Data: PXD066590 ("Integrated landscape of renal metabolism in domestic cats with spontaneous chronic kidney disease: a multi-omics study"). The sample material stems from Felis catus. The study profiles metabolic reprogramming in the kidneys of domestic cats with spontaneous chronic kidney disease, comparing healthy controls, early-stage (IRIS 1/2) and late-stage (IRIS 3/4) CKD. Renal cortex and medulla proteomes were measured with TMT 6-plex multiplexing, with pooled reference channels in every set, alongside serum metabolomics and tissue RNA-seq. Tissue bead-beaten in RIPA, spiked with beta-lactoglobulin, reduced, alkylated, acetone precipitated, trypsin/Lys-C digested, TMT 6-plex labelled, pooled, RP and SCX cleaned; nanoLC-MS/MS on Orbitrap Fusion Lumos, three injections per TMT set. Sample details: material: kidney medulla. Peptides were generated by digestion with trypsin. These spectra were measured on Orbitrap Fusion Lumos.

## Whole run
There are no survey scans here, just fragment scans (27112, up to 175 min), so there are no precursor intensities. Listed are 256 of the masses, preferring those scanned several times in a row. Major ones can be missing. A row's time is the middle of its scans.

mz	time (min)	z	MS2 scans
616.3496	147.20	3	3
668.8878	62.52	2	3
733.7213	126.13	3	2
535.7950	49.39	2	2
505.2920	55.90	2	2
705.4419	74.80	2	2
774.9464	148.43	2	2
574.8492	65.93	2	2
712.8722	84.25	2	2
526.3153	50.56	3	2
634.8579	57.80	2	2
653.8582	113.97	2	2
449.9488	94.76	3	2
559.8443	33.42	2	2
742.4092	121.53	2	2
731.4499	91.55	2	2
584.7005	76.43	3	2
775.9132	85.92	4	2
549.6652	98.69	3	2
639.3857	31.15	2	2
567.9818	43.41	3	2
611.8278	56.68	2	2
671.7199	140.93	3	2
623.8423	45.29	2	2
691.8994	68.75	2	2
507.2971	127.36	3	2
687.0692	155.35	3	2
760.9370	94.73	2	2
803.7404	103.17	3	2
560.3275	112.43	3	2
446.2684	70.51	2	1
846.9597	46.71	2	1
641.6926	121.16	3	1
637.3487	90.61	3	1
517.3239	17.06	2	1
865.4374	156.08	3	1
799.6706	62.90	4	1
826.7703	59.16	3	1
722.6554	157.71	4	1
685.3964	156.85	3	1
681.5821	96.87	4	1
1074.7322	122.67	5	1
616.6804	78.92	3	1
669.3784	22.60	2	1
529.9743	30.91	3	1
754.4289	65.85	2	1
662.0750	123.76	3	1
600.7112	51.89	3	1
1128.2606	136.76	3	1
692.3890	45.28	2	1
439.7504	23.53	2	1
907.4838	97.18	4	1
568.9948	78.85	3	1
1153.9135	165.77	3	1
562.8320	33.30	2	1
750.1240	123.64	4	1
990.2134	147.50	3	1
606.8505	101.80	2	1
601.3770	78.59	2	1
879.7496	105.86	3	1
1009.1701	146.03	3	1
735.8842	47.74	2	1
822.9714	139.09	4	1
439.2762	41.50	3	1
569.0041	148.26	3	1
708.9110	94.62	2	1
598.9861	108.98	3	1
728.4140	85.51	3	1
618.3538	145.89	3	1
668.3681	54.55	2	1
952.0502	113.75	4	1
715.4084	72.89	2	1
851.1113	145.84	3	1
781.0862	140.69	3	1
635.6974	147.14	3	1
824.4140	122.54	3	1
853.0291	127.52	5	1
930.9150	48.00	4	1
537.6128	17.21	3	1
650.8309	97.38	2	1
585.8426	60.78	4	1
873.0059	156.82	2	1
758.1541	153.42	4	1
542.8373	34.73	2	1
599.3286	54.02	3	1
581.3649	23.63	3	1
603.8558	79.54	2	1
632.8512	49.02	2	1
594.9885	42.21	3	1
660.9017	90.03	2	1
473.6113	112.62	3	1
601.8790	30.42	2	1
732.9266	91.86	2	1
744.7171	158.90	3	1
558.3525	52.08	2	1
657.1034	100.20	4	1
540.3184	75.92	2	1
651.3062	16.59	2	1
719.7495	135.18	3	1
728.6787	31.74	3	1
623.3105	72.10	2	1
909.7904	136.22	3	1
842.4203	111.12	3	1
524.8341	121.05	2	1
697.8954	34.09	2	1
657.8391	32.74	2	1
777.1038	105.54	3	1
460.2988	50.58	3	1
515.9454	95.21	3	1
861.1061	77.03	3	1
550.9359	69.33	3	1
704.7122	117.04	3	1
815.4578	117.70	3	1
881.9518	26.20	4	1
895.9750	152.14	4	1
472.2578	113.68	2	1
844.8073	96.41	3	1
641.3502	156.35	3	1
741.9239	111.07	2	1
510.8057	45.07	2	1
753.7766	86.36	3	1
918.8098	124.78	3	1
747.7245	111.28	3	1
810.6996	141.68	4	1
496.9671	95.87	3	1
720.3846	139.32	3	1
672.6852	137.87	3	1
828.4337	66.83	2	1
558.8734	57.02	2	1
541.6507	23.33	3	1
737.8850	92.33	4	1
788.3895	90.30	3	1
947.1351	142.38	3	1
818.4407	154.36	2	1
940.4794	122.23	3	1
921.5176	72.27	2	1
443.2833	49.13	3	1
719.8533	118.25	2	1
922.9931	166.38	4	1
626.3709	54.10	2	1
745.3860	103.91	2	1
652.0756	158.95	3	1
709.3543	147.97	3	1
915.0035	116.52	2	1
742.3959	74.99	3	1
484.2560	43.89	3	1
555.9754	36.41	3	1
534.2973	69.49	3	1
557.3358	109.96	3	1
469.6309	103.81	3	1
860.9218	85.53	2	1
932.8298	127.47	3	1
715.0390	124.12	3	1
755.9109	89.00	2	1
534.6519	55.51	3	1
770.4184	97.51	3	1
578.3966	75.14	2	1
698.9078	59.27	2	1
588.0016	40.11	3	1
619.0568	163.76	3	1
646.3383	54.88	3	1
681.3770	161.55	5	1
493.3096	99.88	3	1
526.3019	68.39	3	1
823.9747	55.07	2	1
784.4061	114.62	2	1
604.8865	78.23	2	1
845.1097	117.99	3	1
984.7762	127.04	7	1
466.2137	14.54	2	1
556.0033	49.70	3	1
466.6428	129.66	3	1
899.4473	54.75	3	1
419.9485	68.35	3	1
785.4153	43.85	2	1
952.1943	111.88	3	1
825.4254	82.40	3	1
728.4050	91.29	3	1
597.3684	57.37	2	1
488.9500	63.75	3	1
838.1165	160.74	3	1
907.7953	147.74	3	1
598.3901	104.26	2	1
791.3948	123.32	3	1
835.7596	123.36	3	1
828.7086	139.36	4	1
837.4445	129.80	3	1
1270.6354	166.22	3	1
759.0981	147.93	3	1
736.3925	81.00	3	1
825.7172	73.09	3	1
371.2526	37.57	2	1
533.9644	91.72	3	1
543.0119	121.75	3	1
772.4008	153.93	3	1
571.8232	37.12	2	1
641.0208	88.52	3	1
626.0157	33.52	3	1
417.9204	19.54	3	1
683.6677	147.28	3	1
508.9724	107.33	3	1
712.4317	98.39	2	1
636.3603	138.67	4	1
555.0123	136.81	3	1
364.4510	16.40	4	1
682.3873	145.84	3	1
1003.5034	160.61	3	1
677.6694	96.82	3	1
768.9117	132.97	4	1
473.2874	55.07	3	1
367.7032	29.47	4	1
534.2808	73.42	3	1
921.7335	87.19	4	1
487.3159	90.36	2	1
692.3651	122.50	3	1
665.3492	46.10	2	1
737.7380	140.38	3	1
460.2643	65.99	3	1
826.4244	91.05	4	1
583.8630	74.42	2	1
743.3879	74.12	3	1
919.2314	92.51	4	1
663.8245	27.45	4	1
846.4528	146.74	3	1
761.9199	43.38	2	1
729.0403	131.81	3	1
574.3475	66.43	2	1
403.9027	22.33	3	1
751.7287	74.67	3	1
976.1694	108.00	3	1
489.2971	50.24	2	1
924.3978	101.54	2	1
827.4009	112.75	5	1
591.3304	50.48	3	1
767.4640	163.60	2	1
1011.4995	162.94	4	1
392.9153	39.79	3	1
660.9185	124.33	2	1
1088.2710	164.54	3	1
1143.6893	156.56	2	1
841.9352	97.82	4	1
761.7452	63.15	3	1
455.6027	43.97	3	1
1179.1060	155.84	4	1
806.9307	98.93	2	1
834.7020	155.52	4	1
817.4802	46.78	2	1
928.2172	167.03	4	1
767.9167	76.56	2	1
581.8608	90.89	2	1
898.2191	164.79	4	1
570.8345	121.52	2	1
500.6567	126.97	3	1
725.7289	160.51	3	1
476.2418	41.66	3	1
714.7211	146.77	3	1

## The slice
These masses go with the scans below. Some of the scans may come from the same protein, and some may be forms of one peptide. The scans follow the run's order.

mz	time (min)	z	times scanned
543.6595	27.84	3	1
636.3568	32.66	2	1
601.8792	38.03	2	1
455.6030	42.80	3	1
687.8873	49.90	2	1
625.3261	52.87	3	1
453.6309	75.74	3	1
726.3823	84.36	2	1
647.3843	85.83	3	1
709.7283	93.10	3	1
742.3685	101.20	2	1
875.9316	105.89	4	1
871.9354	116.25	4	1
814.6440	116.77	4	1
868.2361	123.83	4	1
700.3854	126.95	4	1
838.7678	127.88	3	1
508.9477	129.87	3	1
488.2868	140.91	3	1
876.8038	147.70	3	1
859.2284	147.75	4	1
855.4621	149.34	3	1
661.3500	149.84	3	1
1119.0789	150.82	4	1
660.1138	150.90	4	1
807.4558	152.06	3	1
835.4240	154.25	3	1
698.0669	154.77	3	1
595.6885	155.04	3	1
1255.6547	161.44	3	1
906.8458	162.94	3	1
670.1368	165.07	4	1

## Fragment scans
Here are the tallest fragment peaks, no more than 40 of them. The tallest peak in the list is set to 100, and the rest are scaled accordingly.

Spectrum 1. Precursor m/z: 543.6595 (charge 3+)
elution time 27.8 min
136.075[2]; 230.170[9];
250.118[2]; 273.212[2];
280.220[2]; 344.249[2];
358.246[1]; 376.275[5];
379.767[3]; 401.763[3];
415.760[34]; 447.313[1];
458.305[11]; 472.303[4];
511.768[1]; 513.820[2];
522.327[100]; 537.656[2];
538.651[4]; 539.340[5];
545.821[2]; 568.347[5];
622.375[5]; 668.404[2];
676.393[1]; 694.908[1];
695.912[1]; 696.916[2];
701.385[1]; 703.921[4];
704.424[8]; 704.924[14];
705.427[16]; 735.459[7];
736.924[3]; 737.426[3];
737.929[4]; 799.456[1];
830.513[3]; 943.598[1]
Assignments: 376.275 y1 +K[TMT6plex]; 539.340 y2 +Y; 799.456 y4 +IM[Oxidation]; 358.246 b3^2+ +[TMT6plex]-K[TMT6plex]GA; 830.513 b4 +D; 415.760 b4^2+; 943.598 b5 +I; 472.303 b5^2+; 545.821 b6^2+ +M[Oxidation]; 622.375 y3-64; 735.459 y4-64; 522.327 precursor-64^3+; 537.656 precursor-18^3+; 136.075 imm. Y; 230.170 intact tag
Proposed peptide: [TMT6plex]-K[TMT6plex]GADIM[Oxidation]YK[TMT6plex]
Probability correct: 0.99

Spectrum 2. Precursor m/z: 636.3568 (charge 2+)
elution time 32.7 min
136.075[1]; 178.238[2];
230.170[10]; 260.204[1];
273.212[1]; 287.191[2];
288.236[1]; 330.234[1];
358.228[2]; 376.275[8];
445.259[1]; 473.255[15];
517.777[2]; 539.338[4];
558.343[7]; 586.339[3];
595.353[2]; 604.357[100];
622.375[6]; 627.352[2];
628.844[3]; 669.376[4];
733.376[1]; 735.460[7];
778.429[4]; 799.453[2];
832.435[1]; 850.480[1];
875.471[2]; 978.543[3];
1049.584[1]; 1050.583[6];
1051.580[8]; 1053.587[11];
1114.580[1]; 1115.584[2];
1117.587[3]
Against scan 1, the neutral mass is about 357.26 Da lighter. Recurring here: that scan's y1, y2 and y4. Shifted by that mass: scan 1's b4 to 473.255 (b3 here), b5 to 586.339 (b4 here).
Assignments: 376.275 y1 +K[TMT6plex]; 539.338 y2 +Y; 799.453 y4 +IM[Oxidation]; 287.191 b1 +[TMT6plex]-G; 358.228 b2 +A; 473.255 b3 +D; 586.339 b4 +I; 733.376 b5 +M[Oxidation]; 622.375 y3-64; 735.460 y4-64; 669.376 b5-64; 832.435 b6-64; 330.234 a2; 445.259 a3; 558.343 a4; 604.357 precursor-64^2+; 627.352 precursor-18^2+; 136.075 imm. Y; 230.170 intact tag
Proposed peptide: [TMT6plex]-GADIM[Oxidation]YK[TMT6plex]
Probability correct: 0.99

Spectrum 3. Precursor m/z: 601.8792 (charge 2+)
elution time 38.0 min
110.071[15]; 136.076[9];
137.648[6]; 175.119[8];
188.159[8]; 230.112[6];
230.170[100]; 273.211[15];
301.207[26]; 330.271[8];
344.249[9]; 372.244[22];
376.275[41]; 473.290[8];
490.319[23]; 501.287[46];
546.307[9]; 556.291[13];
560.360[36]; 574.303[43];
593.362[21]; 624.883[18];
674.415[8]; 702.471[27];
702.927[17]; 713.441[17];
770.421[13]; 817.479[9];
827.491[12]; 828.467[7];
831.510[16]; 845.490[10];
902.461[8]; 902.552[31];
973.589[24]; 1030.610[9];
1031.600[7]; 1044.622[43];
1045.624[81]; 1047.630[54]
Assignments: 376.275 y1 +K[TMT6plex]; 490.319 y2 +N; 702.471 y4 +VL; 831.510 y5 +E; 902.552 y6 +A; 301.207 b1 +[TMT6plex]-A; 372.244 b2 +A; 501.287 b3 +E; 713.441 b5 +VL; 273.211 a1; 344.249 a2; 473.290 a3; 593.362 precursor-17^2+; 230.170 intact tag
Proposed peptide: [TMT6plex]-AAEVLNK[TMT6plex]
Probability correct: 0.99

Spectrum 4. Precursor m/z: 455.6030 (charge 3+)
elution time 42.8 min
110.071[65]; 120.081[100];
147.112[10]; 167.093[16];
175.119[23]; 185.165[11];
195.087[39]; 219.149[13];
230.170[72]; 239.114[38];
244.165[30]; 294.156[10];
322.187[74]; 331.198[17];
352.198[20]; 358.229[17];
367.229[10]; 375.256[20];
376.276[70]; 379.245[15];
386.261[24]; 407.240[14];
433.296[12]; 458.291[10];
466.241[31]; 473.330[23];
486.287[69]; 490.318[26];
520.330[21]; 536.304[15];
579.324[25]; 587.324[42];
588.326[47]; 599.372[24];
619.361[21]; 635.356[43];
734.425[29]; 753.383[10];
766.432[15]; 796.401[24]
Assignments: 376.276 y1 +K[TMT6plex]; 490.318 y2 +N; 619.361 y3 +E; 766.432 y4 +F; 358.229 b1 +[TMT6plex]-Q; 486.287 b2 +Q; 599.372 b3 +I; 458.291 a2; 120.081 imm. F; 230.170 intact tag
Proposed peptide: [TMT6plex]-QQIFENK[TMT6plex]
Probability correct: 0.99

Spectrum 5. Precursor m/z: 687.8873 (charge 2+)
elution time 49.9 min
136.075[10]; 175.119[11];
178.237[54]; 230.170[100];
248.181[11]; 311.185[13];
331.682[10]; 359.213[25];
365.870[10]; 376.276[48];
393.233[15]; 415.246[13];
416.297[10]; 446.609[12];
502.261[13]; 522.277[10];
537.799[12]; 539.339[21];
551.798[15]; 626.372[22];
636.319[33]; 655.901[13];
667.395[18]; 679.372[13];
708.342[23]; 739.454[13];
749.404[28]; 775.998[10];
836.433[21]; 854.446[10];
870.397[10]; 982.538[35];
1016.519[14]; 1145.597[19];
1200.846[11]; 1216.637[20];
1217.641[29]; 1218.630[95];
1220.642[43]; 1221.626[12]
Assignments: 376.276 y1 +K[TMT6plex]; 539.339 y2 +Y; 626.372 y3 +S; 739.454 y4 +L; 982.538 y6 +NE; 393.233 b1 +[TMT6plex]-Y; 636.319 b3 +NE; 749.404 b4 +L; 836.433 b5 +S; 679.372 precursor-17^2+; 136.075 imm. Y; 230.170 intact tag
Proposed peptide: [TMT6plex]-YNELSYK[TMT6plex]
Probability correct: 0.98

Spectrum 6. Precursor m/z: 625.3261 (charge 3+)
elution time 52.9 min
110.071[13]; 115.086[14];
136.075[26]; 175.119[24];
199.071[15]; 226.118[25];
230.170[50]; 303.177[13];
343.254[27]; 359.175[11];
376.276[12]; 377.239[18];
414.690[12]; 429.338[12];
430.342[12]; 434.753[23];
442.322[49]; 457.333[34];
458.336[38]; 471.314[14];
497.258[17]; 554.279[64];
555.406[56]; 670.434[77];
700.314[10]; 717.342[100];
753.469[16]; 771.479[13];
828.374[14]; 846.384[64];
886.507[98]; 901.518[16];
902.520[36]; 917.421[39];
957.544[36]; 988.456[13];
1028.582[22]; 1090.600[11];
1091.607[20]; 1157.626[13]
Assignments: 175.119 y1 +R; 303.177 y2 +Q; 497.258 y4 +GH; 554.279 y5 +G; 717.342 y6 +Y; 359.175 y6^2+; 846.384 y7 +E; 917.421 y8 +A; 988.456 y9 +A; 343.254 b1 +[TMT6plex]-I; 442.322 b2 +V; 555.406 b3 +L; 670.434 b4 +D; 771.479 b5 +T; 886.507 b6 +D; 957.544 b7 +A; 1028.582 b8 +A; 1157.626 b9 +E; 700.314 y6-17; 828.374 y7-18; 414.690 y7-18^2+; 753.469 b5-18; 110.071 imm. H; 136.075 imm. Y; 230.170 intact tag
Proposed peptide: [TMT6plex]-IVLDTDAAEYGGHQR
Probability correct: 0.99

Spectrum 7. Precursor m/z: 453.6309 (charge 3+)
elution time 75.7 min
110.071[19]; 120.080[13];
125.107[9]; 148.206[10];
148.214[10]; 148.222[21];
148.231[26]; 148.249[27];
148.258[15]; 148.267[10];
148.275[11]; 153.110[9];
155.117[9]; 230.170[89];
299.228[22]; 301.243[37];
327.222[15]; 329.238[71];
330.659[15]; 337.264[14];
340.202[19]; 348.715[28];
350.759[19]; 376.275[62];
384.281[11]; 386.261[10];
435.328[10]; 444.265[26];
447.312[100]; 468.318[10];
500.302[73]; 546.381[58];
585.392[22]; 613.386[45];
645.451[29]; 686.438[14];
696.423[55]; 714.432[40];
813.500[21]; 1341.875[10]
Assignments: 376.275 y1 +K[TMT6plex]; 447.312 y2 +A; 546.381 y3 +V; 645.451 y4 +V; 329.238 b1 +[TMT6plex]-V; 386.261 b2 +G; 500.302 b3 +N; 613.386 b4 +L; 714.432 b5 +T; 813.500 b6 +V; 696.423 b5-18; 301.243 a1; 585.392 a4; 686.438 a5; 230.170 intact tag
Proposed peptide: [TMT6plex]-VGNLTVVAK[TMT6plex]
Probability correct: 0.99

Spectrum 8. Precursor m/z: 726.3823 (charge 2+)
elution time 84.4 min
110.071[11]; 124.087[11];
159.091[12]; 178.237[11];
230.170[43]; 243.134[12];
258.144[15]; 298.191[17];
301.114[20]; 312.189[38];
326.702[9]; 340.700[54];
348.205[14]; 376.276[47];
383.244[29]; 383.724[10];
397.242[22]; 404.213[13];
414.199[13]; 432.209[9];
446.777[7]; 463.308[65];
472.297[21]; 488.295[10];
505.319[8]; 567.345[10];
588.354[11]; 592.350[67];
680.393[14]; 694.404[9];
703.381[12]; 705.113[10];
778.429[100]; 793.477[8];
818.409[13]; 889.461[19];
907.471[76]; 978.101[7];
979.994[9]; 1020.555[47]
Assignments: 376.276 y1 +K[TMT6plex]; 463.308 y2 +S; 592.350 y3 +E; 778.429 y4 +W; 907.471 y5 +E; 1020.555 y6 +L; 432.209 b5; 889.461 y5-18; 301.114 b4-18; 414.199 b5-18; 404.213 a5; 243.134 int. LE; 258.144 int. SGL; 159.091 imm. W; 230.170 intact tag
Proposed peptide: SSSGLLEWESK[TMT6plex]
Probability correct: 0.99

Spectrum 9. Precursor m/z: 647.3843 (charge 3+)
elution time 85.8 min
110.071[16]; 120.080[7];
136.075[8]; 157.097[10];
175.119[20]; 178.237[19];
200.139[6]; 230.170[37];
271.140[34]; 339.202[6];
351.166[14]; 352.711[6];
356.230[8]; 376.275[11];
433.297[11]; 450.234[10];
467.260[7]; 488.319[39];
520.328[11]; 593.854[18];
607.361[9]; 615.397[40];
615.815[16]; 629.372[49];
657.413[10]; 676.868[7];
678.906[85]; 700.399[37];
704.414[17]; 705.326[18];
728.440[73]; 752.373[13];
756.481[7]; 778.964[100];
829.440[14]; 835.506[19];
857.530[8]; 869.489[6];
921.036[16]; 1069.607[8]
Assignments: 175.119 y1 +R; 488.319 y4 +SIL; 700.399 y6 +PD; 829.440 y7 +E; 593.854 y8^2+ +K[TMT6plex]; 629.372 y9^2+ +A; 678.906 y10^2+ +V; 728.440 y11^2+ +V; 778.964 y12^2+ +T; 835.506 y13^2+ +L; 921.036 y15^2+ +GN; 157.097 b2 +VG; 271.140 b3 +N; 467.260 b5-18; 657.413 int. VAK[TMT6plex]E; 230.170 intact tag
Proposed peptide: VGNLTVVAK[TMT6plex]EPDSILR
Probability correct: 0.99

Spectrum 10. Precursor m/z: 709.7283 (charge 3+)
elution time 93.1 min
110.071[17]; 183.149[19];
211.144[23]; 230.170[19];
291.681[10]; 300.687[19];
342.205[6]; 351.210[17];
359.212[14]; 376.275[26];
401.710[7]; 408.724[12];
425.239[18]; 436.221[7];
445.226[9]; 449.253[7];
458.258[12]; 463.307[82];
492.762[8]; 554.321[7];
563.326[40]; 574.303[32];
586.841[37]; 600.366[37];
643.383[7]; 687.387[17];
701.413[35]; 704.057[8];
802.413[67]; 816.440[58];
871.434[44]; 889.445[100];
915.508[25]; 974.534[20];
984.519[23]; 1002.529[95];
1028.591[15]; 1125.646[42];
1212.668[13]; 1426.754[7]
Assignments: 376.275 y1 +K[TMT6plex]; 463.307 y2 +S; 600.366 y3 +H; 300.687 y3^2+; 701.413 y4 +T; 351.210 y4^2+; 816.440 y5 +D; 408.724 y5^2+; 915.508 y6 +V; 458.258 y6^2+; 1028.591 y7 +L; 1125.646 y8 +P; 563.326 y8^2+; 359.212 b1 +[TMT6plex]-E; 574.303 b3 +TN; 687.387 b4 +L; 802.413 b5 +D; 889.445 b6 +S; 1002.529 b7 +L; 1212.668 b9 +PL; 1426.754 b11 +VD; 291.681 y3-18^2+; 342.205 y4-18^2+; 449.253 y6-18^2+; 554.321 y8-18^2+; 871.434 b6-18; 984.519 b7-18; 974.534 a7; 704.057 precursor-17^3+; 183.149 int. LP-28; 211.144 int. LP; 425.239 int. PLVD; 110.071 imm. H; 230.170 intact tag
Proposed peptide: [TMT6plex]-ETNLDSLPLVDTHSK[TMT6plex]
Probability correct: 0.99

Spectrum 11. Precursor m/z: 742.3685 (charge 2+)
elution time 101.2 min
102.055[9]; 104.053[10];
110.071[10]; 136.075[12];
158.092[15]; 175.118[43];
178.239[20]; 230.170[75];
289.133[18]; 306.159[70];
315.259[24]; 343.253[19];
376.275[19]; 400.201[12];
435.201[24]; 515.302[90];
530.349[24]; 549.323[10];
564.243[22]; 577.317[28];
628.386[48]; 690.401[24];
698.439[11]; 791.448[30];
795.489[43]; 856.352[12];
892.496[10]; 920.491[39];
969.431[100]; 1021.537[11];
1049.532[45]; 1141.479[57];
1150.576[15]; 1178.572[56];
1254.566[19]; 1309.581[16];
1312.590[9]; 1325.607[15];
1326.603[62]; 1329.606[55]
Assignments: 175.118 y1 +R; 306.159 y2 +M; 435.201 y3 +E; 564.243 y4 +E; 856.352 y6 +YE; 969.431 y7 +L; 1141.479 y9 +GD; 343.253 b1 +[TMT6plex]-L; 515.302 b3 +GD; 628.386 b4 +L; 791.448 b5 +Y; 920.491 b6 +E; 1049.532 b7 +E; 1178.572 b8 +E; 158.092 y1-17; 289.133 y2-17; 315.259 a1; 892.496 a6; 1021.537 a7; 1150.576 a8; 102.055 imm. E; 104.053 imm. M; 136.075 imm. Y; 230.170 intact tag
Proposed peptide: [TMT6plex]-LGDLYEEEMR
Probability correct: 0.99

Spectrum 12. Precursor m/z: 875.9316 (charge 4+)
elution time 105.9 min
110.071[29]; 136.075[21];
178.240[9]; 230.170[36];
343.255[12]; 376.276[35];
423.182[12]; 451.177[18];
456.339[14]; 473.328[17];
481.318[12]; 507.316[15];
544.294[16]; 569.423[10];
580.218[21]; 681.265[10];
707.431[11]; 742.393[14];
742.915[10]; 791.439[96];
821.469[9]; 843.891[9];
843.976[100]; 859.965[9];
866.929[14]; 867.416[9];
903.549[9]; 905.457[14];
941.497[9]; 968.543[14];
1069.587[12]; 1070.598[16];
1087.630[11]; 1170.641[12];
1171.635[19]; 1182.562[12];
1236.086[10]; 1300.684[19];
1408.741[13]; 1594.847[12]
Assignments: 376.276 y1 +K[TMT6plex]; 473.328 y2 +P; 481.318 y4^2+ +MK[TMT6plex]; 742.915 y9^2+; 791.439 y10^2+ +P; 859.965 y11^2+ +H; 941.497 y12^2+ +Y; 544.294 b4; 742.393 b6 +PT; 905.457 b7 +Y; 110.071 imm. H; 136.075 imm. Y; 230.170 intact tag
Proposed peptide: [TMT6plex]-DAGAPTYM[Oxidation]YEFQYHPSFSSDMK[TMT6plex]PK[TMT6plex]
Probability correct: 0.90

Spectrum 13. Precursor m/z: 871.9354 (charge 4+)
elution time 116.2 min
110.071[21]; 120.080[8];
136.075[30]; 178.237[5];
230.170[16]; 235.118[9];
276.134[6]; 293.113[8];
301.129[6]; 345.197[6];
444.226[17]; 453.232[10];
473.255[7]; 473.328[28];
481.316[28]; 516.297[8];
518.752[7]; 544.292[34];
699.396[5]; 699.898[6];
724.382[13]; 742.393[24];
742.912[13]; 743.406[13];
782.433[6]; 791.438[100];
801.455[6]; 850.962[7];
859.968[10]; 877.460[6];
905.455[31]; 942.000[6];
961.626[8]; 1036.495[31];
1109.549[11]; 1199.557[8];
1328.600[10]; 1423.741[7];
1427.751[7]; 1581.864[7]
Relative to scan 12, the neutral mass is about 15.98 Da lighter. Recurring here: that scan's b4, b6, b7, y2, y4^2+, y9^2+, y10^2+ and y11^2+.
Assignments: 473.328 y2 +PK[TMT6plex]; 961.626 y4 +MK[TMT6plex]; 481.316 y4^2+; 699.396 y8^2+; 742.912 y9^2+ +S; 1581.864 y10 +P; 791.438 y10^2+; 859.968 y11^2+ +H; 345.197 b1 +[TMT6plex]-D; 473.255 b3 +AG; 544.292 b4 +A; 742.393 b6 +PT; 905.455 b7 +Y; 1036.495 b8 +M; 1199.557 b9 +Y; 1328.600 b10 +E; 782.433 y10-18^2+; 850.962 y11-18^2+; 724.382 b6-18; 516.297 a4; 877.460 a7; 235.118 int. HP; 276.134 int. FQ; 293.113 int. YE; 301.129 int. YH; 110.071 imm. H; 120.080 imm. F; 136.075 imm. Y; 230.170 intact tag; 699.898 y8^2+ iso1
Proposed peptide: [TMT6plex]-DAGAPTYMYEFQYHPSFSSDMK[TMT6plex]PK[TMT6plex]
Probability correct: 0.99

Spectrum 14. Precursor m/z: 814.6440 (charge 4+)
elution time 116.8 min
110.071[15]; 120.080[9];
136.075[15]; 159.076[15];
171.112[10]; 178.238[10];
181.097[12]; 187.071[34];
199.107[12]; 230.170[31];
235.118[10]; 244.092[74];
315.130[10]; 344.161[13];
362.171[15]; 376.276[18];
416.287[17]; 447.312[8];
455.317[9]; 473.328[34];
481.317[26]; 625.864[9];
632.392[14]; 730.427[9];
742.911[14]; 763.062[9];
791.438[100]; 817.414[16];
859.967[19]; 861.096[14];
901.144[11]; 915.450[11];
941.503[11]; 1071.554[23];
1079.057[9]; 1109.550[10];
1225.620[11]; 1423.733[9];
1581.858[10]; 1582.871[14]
Compared with scan 13, the neutral mass is about 229.17 Da lighter. Recurring here: scan 13's y2, y4^2+, y9^2+, y10, y10^2+ and y11^2+. Shifted by that mass: that scan's b3 to 244.092, b4 to 315.130.
Assignments: 376.276 y1 +K[TMT6plex]; 473.328 y2 +P; 481.317 y4^2+ +MK[TMT6plex]; 625.864 y7^2+ +SSD; 742.911 y9^2+ +SF; 1581.858 y10 +P; 791.438 y10^2+; 859.967 y11^2+ +H; 941.503 y12^2+ +Y; 1079.057 y14^2+ +FQ; 187.071 b2 +DA; 244.092 b3 +G; 315.130 b4 +A; 455.317 y2-18; 159.076 a2; 171.112 int. PT-28; 181.097 int. PT-18; 199.107 int. PT; 235.118 int. HP; 344.161 int. PTY-18; 362.171 int. PTY; 110.071 imm. H; 120.080 imm. F; 136.075 imm. Y; 230.170 intact tag; 1582.871 y10 iso1
Proposed peptide: DAGAPTYMYEFQYHPSFSSDMK[TMT6plex]PK[TMT6plex]
Probability correct: 0.99

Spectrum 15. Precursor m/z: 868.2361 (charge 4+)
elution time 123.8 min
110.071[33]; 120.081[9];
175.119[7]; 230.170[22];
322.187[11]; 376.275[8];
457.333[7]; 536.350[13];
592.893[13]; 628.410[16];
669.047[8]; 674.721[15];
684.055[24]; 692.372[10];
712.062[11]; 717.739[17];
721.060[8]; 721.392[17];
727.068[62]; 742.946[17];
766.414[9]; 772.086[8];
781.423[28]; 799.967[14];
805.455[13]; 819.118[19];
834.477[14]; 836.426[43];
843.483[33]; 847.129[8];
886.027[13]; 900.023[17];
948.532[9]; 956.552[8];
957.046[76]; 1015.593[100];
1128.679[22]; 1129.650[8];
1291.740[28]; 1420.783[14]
Assignments: 175.119 y1 +R; 322.187 y2 +F; 692.372 y6; 805.455 y7 +L; 1015.593 y9 +PI; 1128.679 y10 +L; 1291.740 y11 +Y; 1420.783 y12 +E; 457.333 b2 +[TMT6plex]-KV; 536.350 b5^2+ +EQK[TMT6plex]; 592.893 b6^2+ +I; 628.410 b7^2+ +A; 742.946 b9^2+ +ND; 799.967 b10^2+ +N; 843.483 b11^2+ +S; 900.023 b12^2+ +L; 957.046 b13^2+ +N; 684.055 b14^3+ +H; 727.068 b15^3+ +E; 781.423 b16^3+ +Y; 819.118 b17^3+ +L; 834.477 b11-18^2+; 948.532 b13-17^2+; 110.071 imm. H; 120.081 imm. F; 230.170 intact tag
Proposed peptide: [TMT6plex]-KVEQK[TMT6plex]IANDNSLNHEYLPILGLAEFR
Probability correct: 0.95

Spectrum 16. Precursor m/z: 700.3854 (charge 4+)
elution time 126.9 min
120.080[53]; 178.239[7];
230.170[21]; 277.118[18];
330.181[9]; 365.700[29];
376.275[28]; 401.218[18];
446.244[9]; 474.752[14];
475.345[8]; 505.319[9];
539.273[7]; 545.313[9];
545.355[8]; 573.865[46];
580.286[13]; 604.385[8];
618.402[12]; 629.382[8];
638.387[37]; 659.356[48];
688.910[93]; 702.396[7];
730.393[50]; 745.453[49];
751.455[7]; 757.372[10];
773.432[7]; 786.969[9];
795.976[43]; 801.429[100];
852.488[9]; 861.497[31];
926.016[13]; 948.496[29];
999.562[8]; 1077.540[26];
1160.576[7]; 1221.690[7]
Assignments: 376.275 y1 +K[TMT6plex]; 505.319 y2 +E; 618.402 y3 +L; 545.355 y5^2+ +NK[TMT6plex]; 573.865 y6^2+ +G; 638.387 y7^2+ +E; 688.910 y8^2+ +T; 745.453 y9^2+ +L; 795.976 y10^2+ +T; 861.497 y11^2+ +M; 926.016 y12^2+ +E; 446.244 b2 +[TMT6plex]-ES; 545.313 b3 +V; 659.356 b4 +N; 730.393 b5 +A; 801.429 b6 +A; 948.496 b7 +F; 1077.540 b8 +E; 629.382 y7-18^2+; 786.969 y10-18^2+; 852.488 y11-18^2+; 702.396 a5; 773.432 a6; 277.118 int. FE; 120.080 imm. F; 230.170 intact tag
Proposed peptide: [TMT6plex]-ESVNAAFEMTLTEGNK[TMT6plex]LEK[TMT6plex]
Probability correct: 0.99

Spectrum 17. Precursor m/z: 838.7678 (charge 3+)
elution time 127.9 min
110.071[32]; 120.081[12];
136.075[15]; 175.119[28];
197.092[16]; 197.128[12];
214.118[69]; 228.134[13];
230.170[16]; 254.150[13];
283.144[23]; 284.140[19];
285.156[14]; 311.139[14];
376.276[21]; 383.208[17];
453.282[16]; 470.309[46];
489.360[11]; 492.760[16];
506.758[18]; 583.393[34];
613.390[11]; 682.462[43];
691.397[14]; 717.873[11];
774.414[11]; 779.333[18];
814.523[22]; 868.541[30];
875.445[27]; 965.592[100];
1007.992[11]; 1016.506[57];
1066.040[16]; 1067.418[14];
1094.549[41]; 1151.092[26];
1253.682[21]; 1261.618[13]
Assignments: 175.119 y1 +R; 470.309 y4 +PVV; 583.393 y5 +L; 682.462 y6 +V; 868.541 y7 +W; 965.592 y8 +P; 1253.682 y10 +C[Carbamidomethyl]Q; 1016.506 y17^2+; 1066.040 y18^2+ +V; 1094.549 y19^2+ +G; 1151.092 y20^2+ +L; 214.118 b2 +VN; 774.414 b8; 1261.618 b12; 453.282 y4-17; 1007.992 y17-17^2+; 197.092 b2-17; 197.128 int. PV; 228.134 int. NL; 284.140 int. PW; 285.156 int. NLG; 383.208 int. PWV; 136.075 imm. Y
Proposed peptide: VNLGVGAYRTDDC[Carbamidomethyl]QPWVLPVVR
Probability correct: 0.99

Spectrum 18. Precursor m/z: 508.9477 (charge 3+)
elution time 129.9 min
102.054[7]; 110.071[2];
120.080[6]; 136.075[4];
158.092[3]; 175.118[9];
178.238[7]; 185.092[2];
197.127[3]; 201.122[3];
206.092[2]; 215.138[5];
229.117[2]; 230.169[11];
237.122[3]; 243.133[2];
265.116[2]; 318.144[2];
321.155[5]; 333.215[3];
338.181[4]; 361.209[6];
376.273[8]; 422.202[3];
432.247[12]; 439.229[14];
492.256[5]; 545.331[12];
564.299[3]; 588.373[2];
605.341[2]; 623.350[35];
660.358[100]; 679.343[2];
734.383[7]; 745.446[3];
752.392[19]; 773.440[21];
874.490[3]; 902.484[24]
Assignments: 175.118 y1 +R; 338.181 y2 +Y; 439.229 y3 +T; 623.350 y5 +IA; 752.392 y6 +E; 361.209 b1 +[TMT6plex]-M; 432.247 b2 +A; 545.331 b3 +L; 660.358 b4 +D; 773.440 b5 +I; 902.484 b6 +E; 158.092 y1-17; 321.155 y2-17; 422.202 y3-17; 492.256 y4-18; 605.341 y5-18; 734.383 y6-18; 333.215 a1; 745.446 a5; 874.490 a6; 201.122 int. LD-28; 215.138 int. IE-28; 229.117 int. LD; 237.122 int. TY-28; 243.133 int. IE; 265.116 int. TY; 102.054 imm. E; 136.075 imm. Y; 230.169 intact tag
Proposed peptide: [TMT6plex]-MALDIEIATYR
Probability correct: 0.99

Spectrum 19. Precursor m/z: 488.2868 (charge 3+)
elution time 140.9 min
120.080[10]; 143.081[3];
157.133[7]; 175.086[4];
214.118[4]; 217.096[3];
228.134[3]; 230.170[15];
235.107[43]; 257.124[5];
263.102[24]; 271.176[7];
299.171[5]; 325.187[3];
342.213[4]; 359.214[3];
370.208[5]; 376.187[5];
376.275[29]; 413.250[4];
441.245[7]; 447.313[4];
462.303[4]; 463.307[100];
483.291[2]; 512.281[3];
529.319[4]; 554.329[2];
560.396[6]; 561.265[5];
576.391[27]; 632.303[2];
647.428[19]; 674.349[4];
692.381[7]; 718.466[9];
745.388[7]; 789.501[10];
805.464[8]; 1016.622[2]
Assignments: 376.275 y1 +K[TMT6plex]; 463.307 y2 +S; 576.391 y3 +I; 647.428 y4 +A; 718.466 y5 +A; 789.501 y6 +A; 1016.622 y9 +GGI; 263.102 b2 +DF; 376.187 b3 +L; 561.265 b6 +AGG; 674.349 b7 +I; 745.388 b8 +A; 235.107 a2; 143.081 int. AA; 214.118 int. AAA; 228.134 int. GGI; 299.171 int. LAGG; 120.080 imm. F; 230.170 intact tag
Proposed peptide: DFLAGGIAAAISK[TMT6plex]
Probability correct: 0.99

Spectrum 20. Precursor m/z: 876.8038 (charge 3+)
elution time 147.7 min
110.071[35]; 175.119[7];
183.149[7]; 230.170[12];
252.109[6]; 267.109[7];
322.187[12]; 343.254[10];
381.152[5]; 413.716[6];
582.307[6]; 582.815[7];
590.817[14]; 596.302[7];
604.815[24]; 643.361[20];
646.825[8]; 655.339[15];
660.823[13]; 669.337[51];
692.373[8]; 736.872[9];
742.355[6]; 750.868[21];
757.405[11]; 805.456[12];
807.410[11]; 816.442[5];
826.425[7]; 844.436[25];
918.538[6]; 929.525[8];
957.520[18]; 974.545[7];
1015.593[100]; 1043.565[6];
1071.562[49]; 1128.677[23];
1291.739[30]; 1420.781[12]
Relative to scan 15, the neutral mass is about 841.53 Da lighter. The peaks in common include that scan's y1, y2, y6, y7, y9, y10, y11 and y12.
Assignments: 175.119 y1 +R; 322.187 y2 +F; 692.373 y6; 805.456 y7 +L; 918.538 y8 +I; 1015.593 y9 +P; 1128.677 y10 +L; 1291.739 y11 +Y; 1420.781 y12 +E; 343.254 b1 +[TMT6plex]-I; 643.361 b4 +AND; 757.405 b5 +N; 844.436 b6 +S; 957.520 b7 +L; 1071.562 b8 +N; 604.815 b9^2+ +H; 669.337 b10^2+ +E; 750.868 b11^2+ +Y; 807.410 b12^2+ +L; 826.425 b6-18; 596.302 b9-17^2+; 660.823 b10-17^2+; 742.355 b11-17^2+; 816.442 a6; 929.525 a7; 1043.565 a8; 252.109 int. NH; 267.109 int. HE; 381.152 int. NHE; 110.071 imm. H; 230.170 intact tag
Proposed peptide: [TMT6plex]-IANDNSLNHEYLPILGLAEFR
Probability correct: 0.99

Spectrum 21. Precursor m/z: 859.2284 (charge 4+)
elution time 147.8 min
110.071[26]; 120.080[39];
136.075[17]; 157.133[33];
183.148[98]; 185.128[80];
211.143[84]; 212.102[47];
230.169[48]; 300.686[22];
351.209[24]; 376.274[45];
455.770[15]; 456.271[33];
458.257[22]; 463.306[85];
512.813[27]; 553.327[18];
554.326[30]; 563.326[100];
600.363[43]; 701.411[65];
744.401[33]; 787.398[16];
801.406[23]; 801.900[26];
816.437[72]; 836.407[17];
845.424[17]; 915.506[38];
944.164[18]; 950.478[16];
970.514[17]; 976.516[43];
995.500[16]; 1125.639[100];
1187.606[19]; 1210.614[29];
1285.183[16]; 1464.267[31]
Relative to scan 10, this peptide measures about 1306.72 Da heavier. Recurring here: scan 10's y3^2+, y4, y4^2+, y5, y6, y6^2+, y8 and y8^2+.
Assignments: 376.274 y1 +K[TMT6plex]; 463.306 y2 +S; 600.363 y3 +H; 300.686 y3^2+; 701.411 y4 +T; 351.209 y4^2+; 816.437 y5 +D; 915.506 y6 +V; 458.257 y6^2+; 1125.639 y8 +PL; 563.326 y8^2+; 185.128 b2 +IA; 157.133 a2; 183.148 int. LP-28; 211.143 int. LP; 212.102 int. PN; 110.071 imm. H; 120.080 imm. F; 230.169 intact tag
Proposed peptide: IALPLPNFSSLNLRETNLDSLPLVDTHSK[TMT6plex]
Probability correct: 0.90

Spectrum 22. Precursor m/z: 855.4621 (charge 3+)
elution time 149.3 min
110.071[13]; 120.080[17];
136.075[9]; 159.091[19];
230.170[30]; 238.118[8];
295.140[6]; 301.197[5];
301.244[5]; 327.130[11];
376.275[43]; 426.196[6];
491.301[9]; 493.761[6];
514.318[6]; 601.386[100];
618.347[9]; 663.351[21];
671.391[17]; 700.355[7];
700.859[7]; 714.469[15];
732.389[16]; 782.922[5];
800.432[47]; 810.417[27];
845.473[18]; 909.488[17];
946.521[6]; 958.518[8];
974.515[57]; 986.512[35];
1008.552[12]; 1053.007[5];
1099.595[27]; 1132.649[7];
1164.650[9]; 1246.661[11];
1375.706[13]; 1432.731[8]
Assignments: 376.275 y1 +K[TMT6plex]; 601.386 y3 +PQ; 301.197 y3^2+; 714.469 y4 +I; 1132.649 y8; 671.391 b5; 800.432 b6 +E; 986.512 b7 +W; 1099.595 b8 +L; 1246.661 b9 +F; 1375.706 b10 +E; 1432.731 b11 +G; 301.244 a1; 958.518 a7; 120.080 imm. F; 136.075 imm. Y; 159.091 imm. W; 230.170 intact tag
Proposed peptide: [TMT6plex]-VVAGDEWLFEGPGTYIPQK[TMT6plex]
Probability correct: 0.99

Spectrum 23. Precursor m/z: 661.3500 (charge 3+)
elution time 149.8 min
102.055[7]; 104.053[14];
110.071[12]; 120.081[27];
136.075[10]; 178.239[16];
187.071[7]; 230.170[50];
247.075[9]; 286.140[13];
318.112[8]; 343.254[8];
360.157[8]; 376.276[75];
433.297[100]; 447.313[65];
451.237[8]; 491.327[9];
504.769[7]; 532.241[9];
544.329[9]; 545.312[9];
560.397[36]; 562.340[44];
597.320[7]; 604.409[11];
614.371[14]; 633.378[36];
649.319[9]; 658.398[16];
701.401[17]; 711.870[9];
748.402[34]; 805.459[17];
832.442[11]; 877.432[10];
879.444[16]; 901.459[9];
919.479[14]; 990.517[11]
Assignments: 376.276 y1 +K[TMT6plex]; 433.297 y2 +G; 562.340 y3 +E; 633.378 y4 +A; 879.444 y6 +MD; 286.140 b3 +VGE; 649.319 b6 +VTY; 877.432 b8 +VE; 990.517 b9 +L; 544.329 y3-18; 545.312 y3-17; 187.071 int. GE; 247.075 int. MD; 318.112 int. MDA; 360.157 int. LMD; 102.055 imm. E; 104.053 imm. M; 136.075 imm. Y; 230.170 intact tag
Proposed peptide: VGEVTYVELLMDAEGK[TMT6plex]
Probability correct: 0.99

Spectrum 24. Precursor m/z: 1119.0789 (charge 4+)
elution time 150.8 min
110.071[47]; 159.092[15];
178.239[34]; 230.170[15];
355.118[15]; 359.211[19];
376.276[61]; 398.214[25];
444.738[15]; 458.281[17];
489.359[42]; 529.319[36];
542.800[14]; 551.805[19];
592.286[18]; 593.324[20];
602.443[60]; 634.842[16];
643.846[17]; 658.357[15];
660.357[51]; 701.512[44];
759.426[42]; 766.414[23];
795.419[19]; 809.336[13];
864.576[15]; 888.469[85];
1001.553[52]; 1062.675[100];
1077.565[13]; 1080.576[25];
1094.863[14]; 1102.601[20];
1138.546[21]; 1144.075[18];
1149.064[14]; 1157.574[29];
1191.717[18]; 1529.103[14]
Assignments: 376.276 y1 +K[TMT6plex]; 489.359 y2 +L; 602.443 y3 +L; 701.512 y4 +V; 864.576 y5 +Y; 1062.675 y7 +PT; 1191.717 y8 +E; 1080.576 y16^2+; 359.211 b1 +[TMT6plex]-E; 458.281 b2 +V; 529.319 b3 +A; 660.357 b4 +M; 759.426 b5 +V; 888.469 b6 +E; 1001.553 b7 +L; 1102.601 b8 +T; 1077.565 b17^2+; 1157.574 b18^2+ +C[Carbamidomethyl]; 1094.863 b26^3+; 1149.064 b18-17^2+; 355.118 int. HGC[Carbamidomethyl]; 592.286 int. PPPYH; 110.071 imm. H; 159.092 imm. W; 230.170 intact tag
Proposed peptide: [TMT6plex]-EVAMVELTTTNLEWLHGC[Carbamidomethyl]PPPYHTFEEPTYVLLK[TMT6plex]
Probability correct: 0.99

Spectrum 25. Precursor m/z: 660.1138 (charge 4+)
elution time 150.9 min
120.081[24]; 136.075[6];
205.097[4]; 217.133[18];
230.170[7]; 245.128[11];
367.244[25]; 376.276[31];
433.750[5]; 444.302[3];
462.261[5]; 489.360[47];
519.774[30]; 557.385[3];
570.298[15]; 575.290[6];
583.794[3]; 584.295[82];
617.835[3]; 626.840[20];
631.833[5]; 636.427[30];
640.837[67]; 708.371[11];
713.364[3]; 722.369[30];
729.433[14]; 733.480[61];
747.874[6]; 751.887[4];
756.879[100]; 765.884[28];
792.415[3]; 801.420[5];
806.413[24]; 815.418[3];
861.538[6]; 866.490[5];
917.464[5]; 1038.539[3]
Assignments: 376.276 y1 +K[TMT6plex]; 489.360 y2 +L; 636.427 y3 +F; 733.480 y4 +P; 367.244 y4^2+; 861.538 y6 +GA; 444.302 b2 +[TMT6plex]-TL; 557.385 b3 +I; 729.433 b5 +GD; 866.490 b6 +H; 433.750 b6^2+; 462.261 b7^2+ +G; 1038.539 b8 +D; 519.774 b8^2+; 584.295 b9^2+ +E; 640.837 b10^2+ +L; 722.369 b11^2+ +Y; 765.884 b12^2+ +S; 815.418 b13^2+ +V; 917.464 b15^2+ +FG; 575.290 b9-18^2+; 631.833 b10-18^2+; 713.364 b11-18^2+; 756.879 b12-18^2+; 806.413 b13-18^2+; 205.097 int. FG; 217.133 int. PF-28; 245.128 int. PF; 120.081 imm. F; 136.075 imm. Y; 230.170 intact tag
Proposed peptide: [TMT6plex]-TLIGDHGDELYSVFGAPFLK[TMT6plex]
Probability correct: 0.99

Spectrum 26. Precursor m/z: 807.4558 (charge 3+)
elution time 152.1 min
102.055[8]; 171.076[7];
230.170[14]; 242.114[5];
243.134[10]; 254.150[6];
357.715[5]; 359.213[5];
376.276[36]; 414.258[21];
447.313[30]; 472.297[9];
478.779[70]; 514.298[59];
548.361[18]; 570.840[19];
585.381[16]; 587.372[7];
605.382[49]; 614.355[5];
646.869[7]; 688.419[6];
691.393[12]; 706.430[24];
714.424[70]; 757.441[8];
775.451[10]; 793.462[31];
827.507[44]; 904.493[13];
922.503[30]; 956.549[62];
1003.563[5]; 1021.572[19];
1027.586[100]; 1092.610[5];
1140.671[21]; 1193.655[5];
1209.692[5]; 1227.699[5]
Assignments: 376.276 y1 +K[TMT6plex]; 447.313 y2 +A; 548.361 y3 +T; 605.382 y4 +G; 706.430 y5 +T; 793.462 y6 +S; 922.503 y7 +E; 1021.572 y8 +V; 1092.610 y9 +A; 1193.655 y10 +T; 359.213 b1 +[TMT6plex]-E; 472.297 b2 +L; 585.381 b3 +L; 714.424 b4 +E; 827.507 b5 +L; 956.549 b6 +E; 1027.586 b7 +A; 1140.671 b8 +L; 1227.699 b9 +S; 587.372 y4-18; 688.419 y5-18; 775.451 y6-18; 904.493 y7-18; 1003.563 y8-18; 1209.692 b9-18; 243.134 int. LE; 102.055 imm. E; 230.170 intact tag
Proposed peptide: [TMT6plex]-ELLELEALSTAVESTGTAK[TMT6plex]
Probability correct: 0.99

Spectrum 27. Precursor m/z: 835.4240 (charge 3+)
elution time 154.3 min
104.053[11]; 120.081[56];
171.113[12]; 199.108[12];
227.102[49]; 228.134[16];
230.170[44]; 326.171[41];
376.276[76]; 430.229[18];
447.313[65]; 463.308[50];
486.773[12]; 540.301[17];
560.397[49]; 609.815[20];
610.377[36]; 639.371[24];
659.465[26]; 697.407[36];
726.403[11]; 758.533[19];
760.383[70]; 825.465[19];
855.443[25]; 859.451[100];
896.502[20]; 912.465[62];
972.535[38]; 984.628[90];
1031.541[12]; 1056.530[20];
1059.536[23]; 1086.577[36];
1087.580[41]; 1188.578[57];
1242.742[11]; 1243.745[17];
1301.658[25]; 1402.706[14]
Assignments: 376.276 y1 +K[TMT6plex]; 463.308 y2 +S; 610.377 y3 +F; 697.407 y4 +S; 825.465 y5 +Q; 896.502 y6 +A; 1056.530 y7 +C[Carbamidomethyl]; 540.301 b2 +[TMT6plex]-YF; 639.371 b3 +V; 726.403 b4 +S; 855.443 b5 +E; 912.465 b6 +G; 1059.536 b7 +F; 1188.578 b8 +E; 1301.658 b9 +L; 1031.541 a7; 120.081 imm. F; 230.170 intact tag
Proposed peptide: [TMT6plex]-YFVSEGFELFC[Carbamidomethyl]AQSFSK[TMT6plex]
Probability correct: 0.99

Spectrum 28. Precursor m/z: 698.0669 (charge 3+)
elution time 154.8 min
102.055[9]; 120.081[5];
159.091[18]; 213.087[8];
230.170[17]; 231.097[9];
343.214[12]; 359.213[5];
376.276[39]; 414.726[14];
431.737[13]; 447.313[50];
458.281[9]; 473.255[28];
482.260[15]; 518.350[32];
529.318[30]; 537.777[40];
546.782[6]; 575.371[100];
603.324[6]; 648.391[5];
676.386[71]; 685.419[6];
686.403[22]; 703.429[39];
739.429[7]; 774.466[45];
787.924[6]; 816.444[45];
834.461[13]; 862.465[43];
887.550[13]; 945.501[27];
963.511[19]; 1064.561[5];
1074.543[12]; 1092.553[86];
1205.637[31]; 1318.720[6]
Assignments: 376.276 y1 +K[TMT6plex]; 447.313 y2 +A; 518.350 y3 +A; 575.371 y4 +G; 703.429 y5 +Q; 774.466 y6 +A; 887.550 y7 +L; 359.213 b1 +[TMT6plex]-E; 458.281 b2 +V; 529.318 b3 +A; 676.386 b4 +F; 862.465 b5 +W; 963.511 b6 +T; 1092.553 b7 +E; 1205.637 b8 +L; 1318.720 b9 +L; 686.403 y5-17; 945.501 b6-18; 1074.543 b7-18; 648.391 a4; 1064.561 a7; 213.087 int. TE-18; 231.097 int. TE; 102.055 imm. E; 120.081 imm. F; 159.091 imm. W; 230.170 intact tag
Proposed peptide: [TMT6plex]-EVAFWTELLAQGAAK[TMT6plex]
Probability correct: 0.99

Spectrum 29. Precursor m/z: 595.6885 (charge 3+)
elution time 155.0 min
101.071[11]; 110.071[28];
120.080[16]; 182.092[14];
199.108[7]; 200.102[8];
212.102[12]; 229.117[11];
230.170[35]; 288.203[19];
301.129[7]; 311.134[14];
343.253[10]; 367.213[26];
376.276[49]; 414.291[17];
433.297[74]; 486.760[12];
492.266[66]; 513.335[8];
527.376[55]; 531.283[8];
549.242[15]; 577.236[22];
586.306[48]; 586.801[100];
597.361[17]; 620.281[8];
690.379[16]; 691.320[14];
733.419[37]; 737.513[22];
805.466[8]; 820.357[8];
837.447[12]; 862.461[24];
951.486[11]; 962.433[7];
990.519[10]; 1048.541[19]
Assignments: 288.203 y2 +LR; 690.379 y6; 837.447 y7 +F; 951.486 y8 +N; 1048.541 y9 +P; 343.253 b1 +[TMT6plex]-I; 414.291 b2 +A; 527.376 b3 +L; 737.513 b5 +PL; 120.080 imm. F; 230.170 intact tag
Proposed peptide: [TMT6plex]-IALPLPNFSSLN[Deamidated]LR
Probability correct: 0.90

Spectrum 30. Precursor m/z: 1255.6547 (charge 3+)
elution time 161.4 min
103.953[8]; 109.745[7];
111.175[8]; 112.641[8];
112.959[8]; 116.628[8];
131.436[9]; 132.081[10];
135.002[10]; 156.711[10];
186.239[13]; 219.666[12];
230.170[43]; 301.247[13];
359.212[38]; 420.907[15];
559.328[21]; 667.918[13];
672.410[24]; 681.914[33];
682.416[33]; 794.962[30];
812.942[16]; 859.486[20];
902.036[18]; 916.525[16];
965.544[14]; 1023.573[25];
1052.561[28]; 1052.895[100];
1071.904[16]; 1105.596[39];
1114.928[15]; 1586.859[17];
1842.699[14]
Assignments: 359.212 b1 +[TMT6plex]-E; 559.328 b3 +IS; 672.410 b4 +L; 681.914 b7^2+ +WFK[TMT6plex]; 794.962 b9^2+ +PE; 859.486 b10^2+ +E; 965.544 b12^2+ +LV; 230.170 intact tag; 682.416 b7^2+ iso1
Proposed peptide: [TMT6plex]-EISLWFK[TMT6plex]PEELVDYK[TMT6plex]PC[Carbamidomethyl]AFDWIYE
Probability correct: 0.90

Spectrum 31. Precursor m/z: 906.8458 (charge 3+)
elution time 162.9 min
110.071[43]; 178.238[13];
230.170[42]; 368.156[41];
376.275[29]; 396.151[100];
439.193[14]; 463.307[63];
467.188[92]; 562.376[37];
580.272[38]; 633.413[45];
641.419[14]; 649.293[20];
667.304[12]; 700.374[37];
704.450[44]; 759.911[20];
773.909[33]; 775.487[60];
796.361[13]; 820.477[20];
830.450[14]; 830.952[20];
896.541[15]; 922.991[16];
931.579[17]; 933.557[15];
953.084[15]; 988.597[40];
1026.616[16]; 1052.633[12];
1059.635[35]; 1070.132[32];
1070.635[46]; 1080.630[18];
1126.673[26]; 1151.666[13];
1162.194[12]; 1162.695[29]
Assignments: 376.275 y1 +K[TMT6plex]; 463.307 y2 +S; 562.376 y3 +V; 633.413 y4 +A; 704.450 y5 +A; 775.487 y6 +A; 931.579 y8 +GV; 988.597 y9 +G; 1059.635 y10 +A; 896.541 y14^2+; 953.084 y15^2+ +L; 1026.616 y16^2+ +F; 1070.132 y17^2+ +S; 1126.673 y18^2+ +L; 1162.194 y19^2+ +A; 396.151 b3 +[Acetyl]-TDH; 467.188 b4 +A; 580.272 b5 +L; 667.304 b6 +S; 700.374 b10^2+; 773.909 b11^2+ +F; 830.450 b12^2+ +L; 922.991 b15^2+ +AGG; 649.293 b6-18; 796.361 b7-18; 368.156 a3; 439.193 a4; 110.071 imm. H; 230.170 intact tag; 830.952 b12^2+ iso1; 1070.635 y17^2+ iso1; 1162.695 y19^2+ iso1
Proposed peptide: [Acetyl]-TDHALSFLK[TMT6plex]DFLAGGVAAAVSK[TMT6plex]
Probability correct: 0.99

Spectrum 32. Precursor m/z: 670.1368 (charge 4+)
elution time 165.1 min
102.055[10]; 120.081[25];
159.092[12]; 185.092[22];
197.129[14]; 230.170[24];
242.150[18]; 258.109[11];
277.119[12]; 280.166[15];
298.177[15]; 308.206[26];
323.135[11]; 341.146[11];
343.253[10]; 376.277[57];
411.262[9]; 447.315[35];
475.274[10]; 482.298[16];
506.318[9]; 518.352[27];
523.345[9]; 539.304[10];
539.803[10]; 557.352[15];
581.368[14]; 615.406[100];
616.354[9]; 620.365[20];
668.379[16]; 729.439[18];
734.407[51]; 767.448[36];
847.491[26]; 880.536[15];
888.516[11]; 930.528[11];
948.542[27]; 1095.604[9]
Assignments: 376.277 y1 +K[TMT6plex]; 447.315 y2 +A; 518.352 y3 +A; 615.406 y4 +P; 308.206 y4^2+; 343.253 b1 +[TMT6plex]-L; 506.318 b2 +Y; 620.365 b3 +N; 734.407 b4 +N; 847.491 b5 +I; 948.542 b6 +T; 1095.604 b7 +F; 930.528 b6-18; 242.150 int. LGA; 277.119 int. FE; 102.055 imm. E; 120.081 imm. F; 230.170 intact tag
Proposed peptide: [TMT6plex]-LYNNITFEELGALLEIPAAK[TMT6plex]
Probability correct: 0.99

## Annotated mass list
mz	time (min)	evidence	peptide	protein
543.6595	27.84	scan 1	[TMT6plex]-K[TMT6plex]GADIM[Oxidation]YK[TMT6plex]	a variant or close relative of SLC25A4
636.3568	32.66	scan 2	[TMT6plex]-GADIM[Oxidation]YK[TMT6plex]	a variant or close relative of SLC25A4
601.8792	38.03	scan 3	[TMT6plex]-AAEVLNK[TMT6plex]	HNRNPM
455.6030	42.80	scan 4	[TMT6plex]-QQIFENK[TMT6plex]	SLK
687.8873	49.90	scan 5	[TMT6plex]-YNELSYK[TMT6plex]	COPS4
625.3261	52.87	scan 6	[TMT6plex]-IVLDTDAAEYGGHQR	GBE1
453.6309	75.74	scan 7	[TMT6plex]-VGNLTVVAK[TMT6plex]	GOT1
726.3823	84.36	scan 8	SSSGLLEWESK[TMT6plex]	HNRNPL
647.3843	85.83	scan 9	VGNLTVVAK[TMT6plex]EPDSILR	GOT1
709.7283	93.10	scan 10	[TMT6plex]-ETNLDSLPLVDTHSK[TMT6plex]	VIM
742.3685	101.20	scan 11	[TMT6plex]-LGDLYEEEMR	VIM
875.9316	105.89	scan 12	[TMT6plex]-DAGAPTYM[Oxidation]YEFQYHPSFSSDMK[TMT6plex]PK[TMT6plex]	CES-K1
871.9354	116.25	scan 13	[TMT6plex]-DAGAPTYMYEFQYHPSFSSDMK[TMT6plex]PK[TMT6plex]	CES-K1
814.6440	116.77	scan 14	DAGAPTYMYEFQYHPSFSSDMK[TMT6plex]PK[TMT6plex]	CES-K1
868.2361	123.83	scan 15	[TMT6plex]-KVEQK[TMT6plex]IANDNSLNHEYLPILGLAEFR	GOT1
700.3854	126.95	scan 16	[TMT6plex]-ESVNAAFEMTLTEGNK[TMT6plex]LEK[TMT6plex]	Enoyl-CoA hydratase, mitochondrial (A0ABI7X9J1)
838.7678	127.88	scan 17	VNLGVGAYRTDDC[Carbamidomethyl]QPWVLPVVR	GOT1
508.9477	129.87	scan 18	[TMT6plex]-MALDIEIATYR	VIM
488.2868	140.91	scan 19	DFLAGGIAAAISK[TMT6plex]	a variant or close relative of SLC25A4
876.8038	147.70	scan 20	[TMT6plex]-IANDNSLNHEYLPILGLAEFR	GOT1
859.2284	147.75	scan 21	IALPLPNFSSLNLRETNLDSLPLVDTHSK[TMT6plex]	VIM
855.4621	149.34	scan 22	[TMT6plex]-VVAGDEWLFEGPGTYIPQK[TMT6plex]	MVP
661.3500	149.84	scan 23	VGEVTYVELLMDAEGK[TMT6plex]	HNRNPM
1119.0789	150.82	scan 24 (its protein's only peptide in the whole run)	[TMT6plex]-EVAMVELTTTNLEWLHGC[Carbamidomethyl]PPPYHTFEEPTYVLLK[TMT6plex]	MT-CO1 (rests on one peptide)
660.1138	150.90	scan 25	[TMT6plex]-TLIGDHGDELYSVFGAPFLK[TMT6plex]	CES-K1
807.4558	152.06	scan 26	[TMT6plex]-ELLELEALSTAVESTGTAK[TMT6plex]	MVP
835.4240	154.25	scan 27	[TMT6plex]-YFVSEGFELFC[Carbamidomethyl]AQSFSK[TMT6plex]	GOT1
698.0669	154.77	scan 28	[TMT6plex]-EVAFWTELLAQGAAK[TMT6plex]	CES-K1
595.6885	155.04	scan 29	[TMT6plex]-IALPLPNFSSLN[Deamidated]LR	VIM
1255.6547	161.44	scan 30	[TMT6plex]-EISLWFK[TMT6plex]PEELVDYK[TMT6plex]PC[Carbamidomethyl]AFDWIYE	NME2
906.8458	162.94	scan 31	[Acetyl]-TDHALSFLK[TMT6plex]DFLAGGVAAAVSK[TMT6plex]	SLC25A4
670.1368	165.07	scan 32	[TMT6plex]-LYNNITFEELGALLEIPAAK[TMT6plex]	COPS4

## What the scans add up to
- Scans 1, 2, 19 and 31: 4 peptides of ADP/ATP translocase (SLC25A4, A0ABI7X1I6) or of its close relatives.
- Scans 3 and 23: 2 peptides of RRM domain-containing protein (HNRNPM, A0ABI7ZIK1). These scans cover residues 161-176 and 194-200 of its 781 residues.
- Scans 5 and 32: 2 peptides of COP9 signalosome complex subunit 4 (COPS4, A0ABI7Y5P5). These scans cover residues 208-214 and 315-334 of its 406 residues.
- Scans 7, 9, 15, 17, 20 and 27: 6 peptides of Aspartate aminotransferase (GOT1, A0ABI7YEG4). These scans cover residues 34-81, 243-259 and 268-283 of its 413 residues.
- Scans 10, 11, 18, 21 and 29: 5 peptides of Vimentin (VIM, A0ABI7YXG4). These scans cover residues 146-155, 391-401 and 411-439 of its 466 residues.
- Scans 12, 13, 14, 25 and 28: 3 peptides of Carboxylic ester hydrolase (CES-K1, Q766D7). These scans cover residues 438-481 and 542-556 of its 566 residues.
- Scans 22 and 26: 2 peptides of Major vault protein (MVP, A0ABI7ZBV4). These scans cover residues 137-155 and 705-723 of its 890 residues.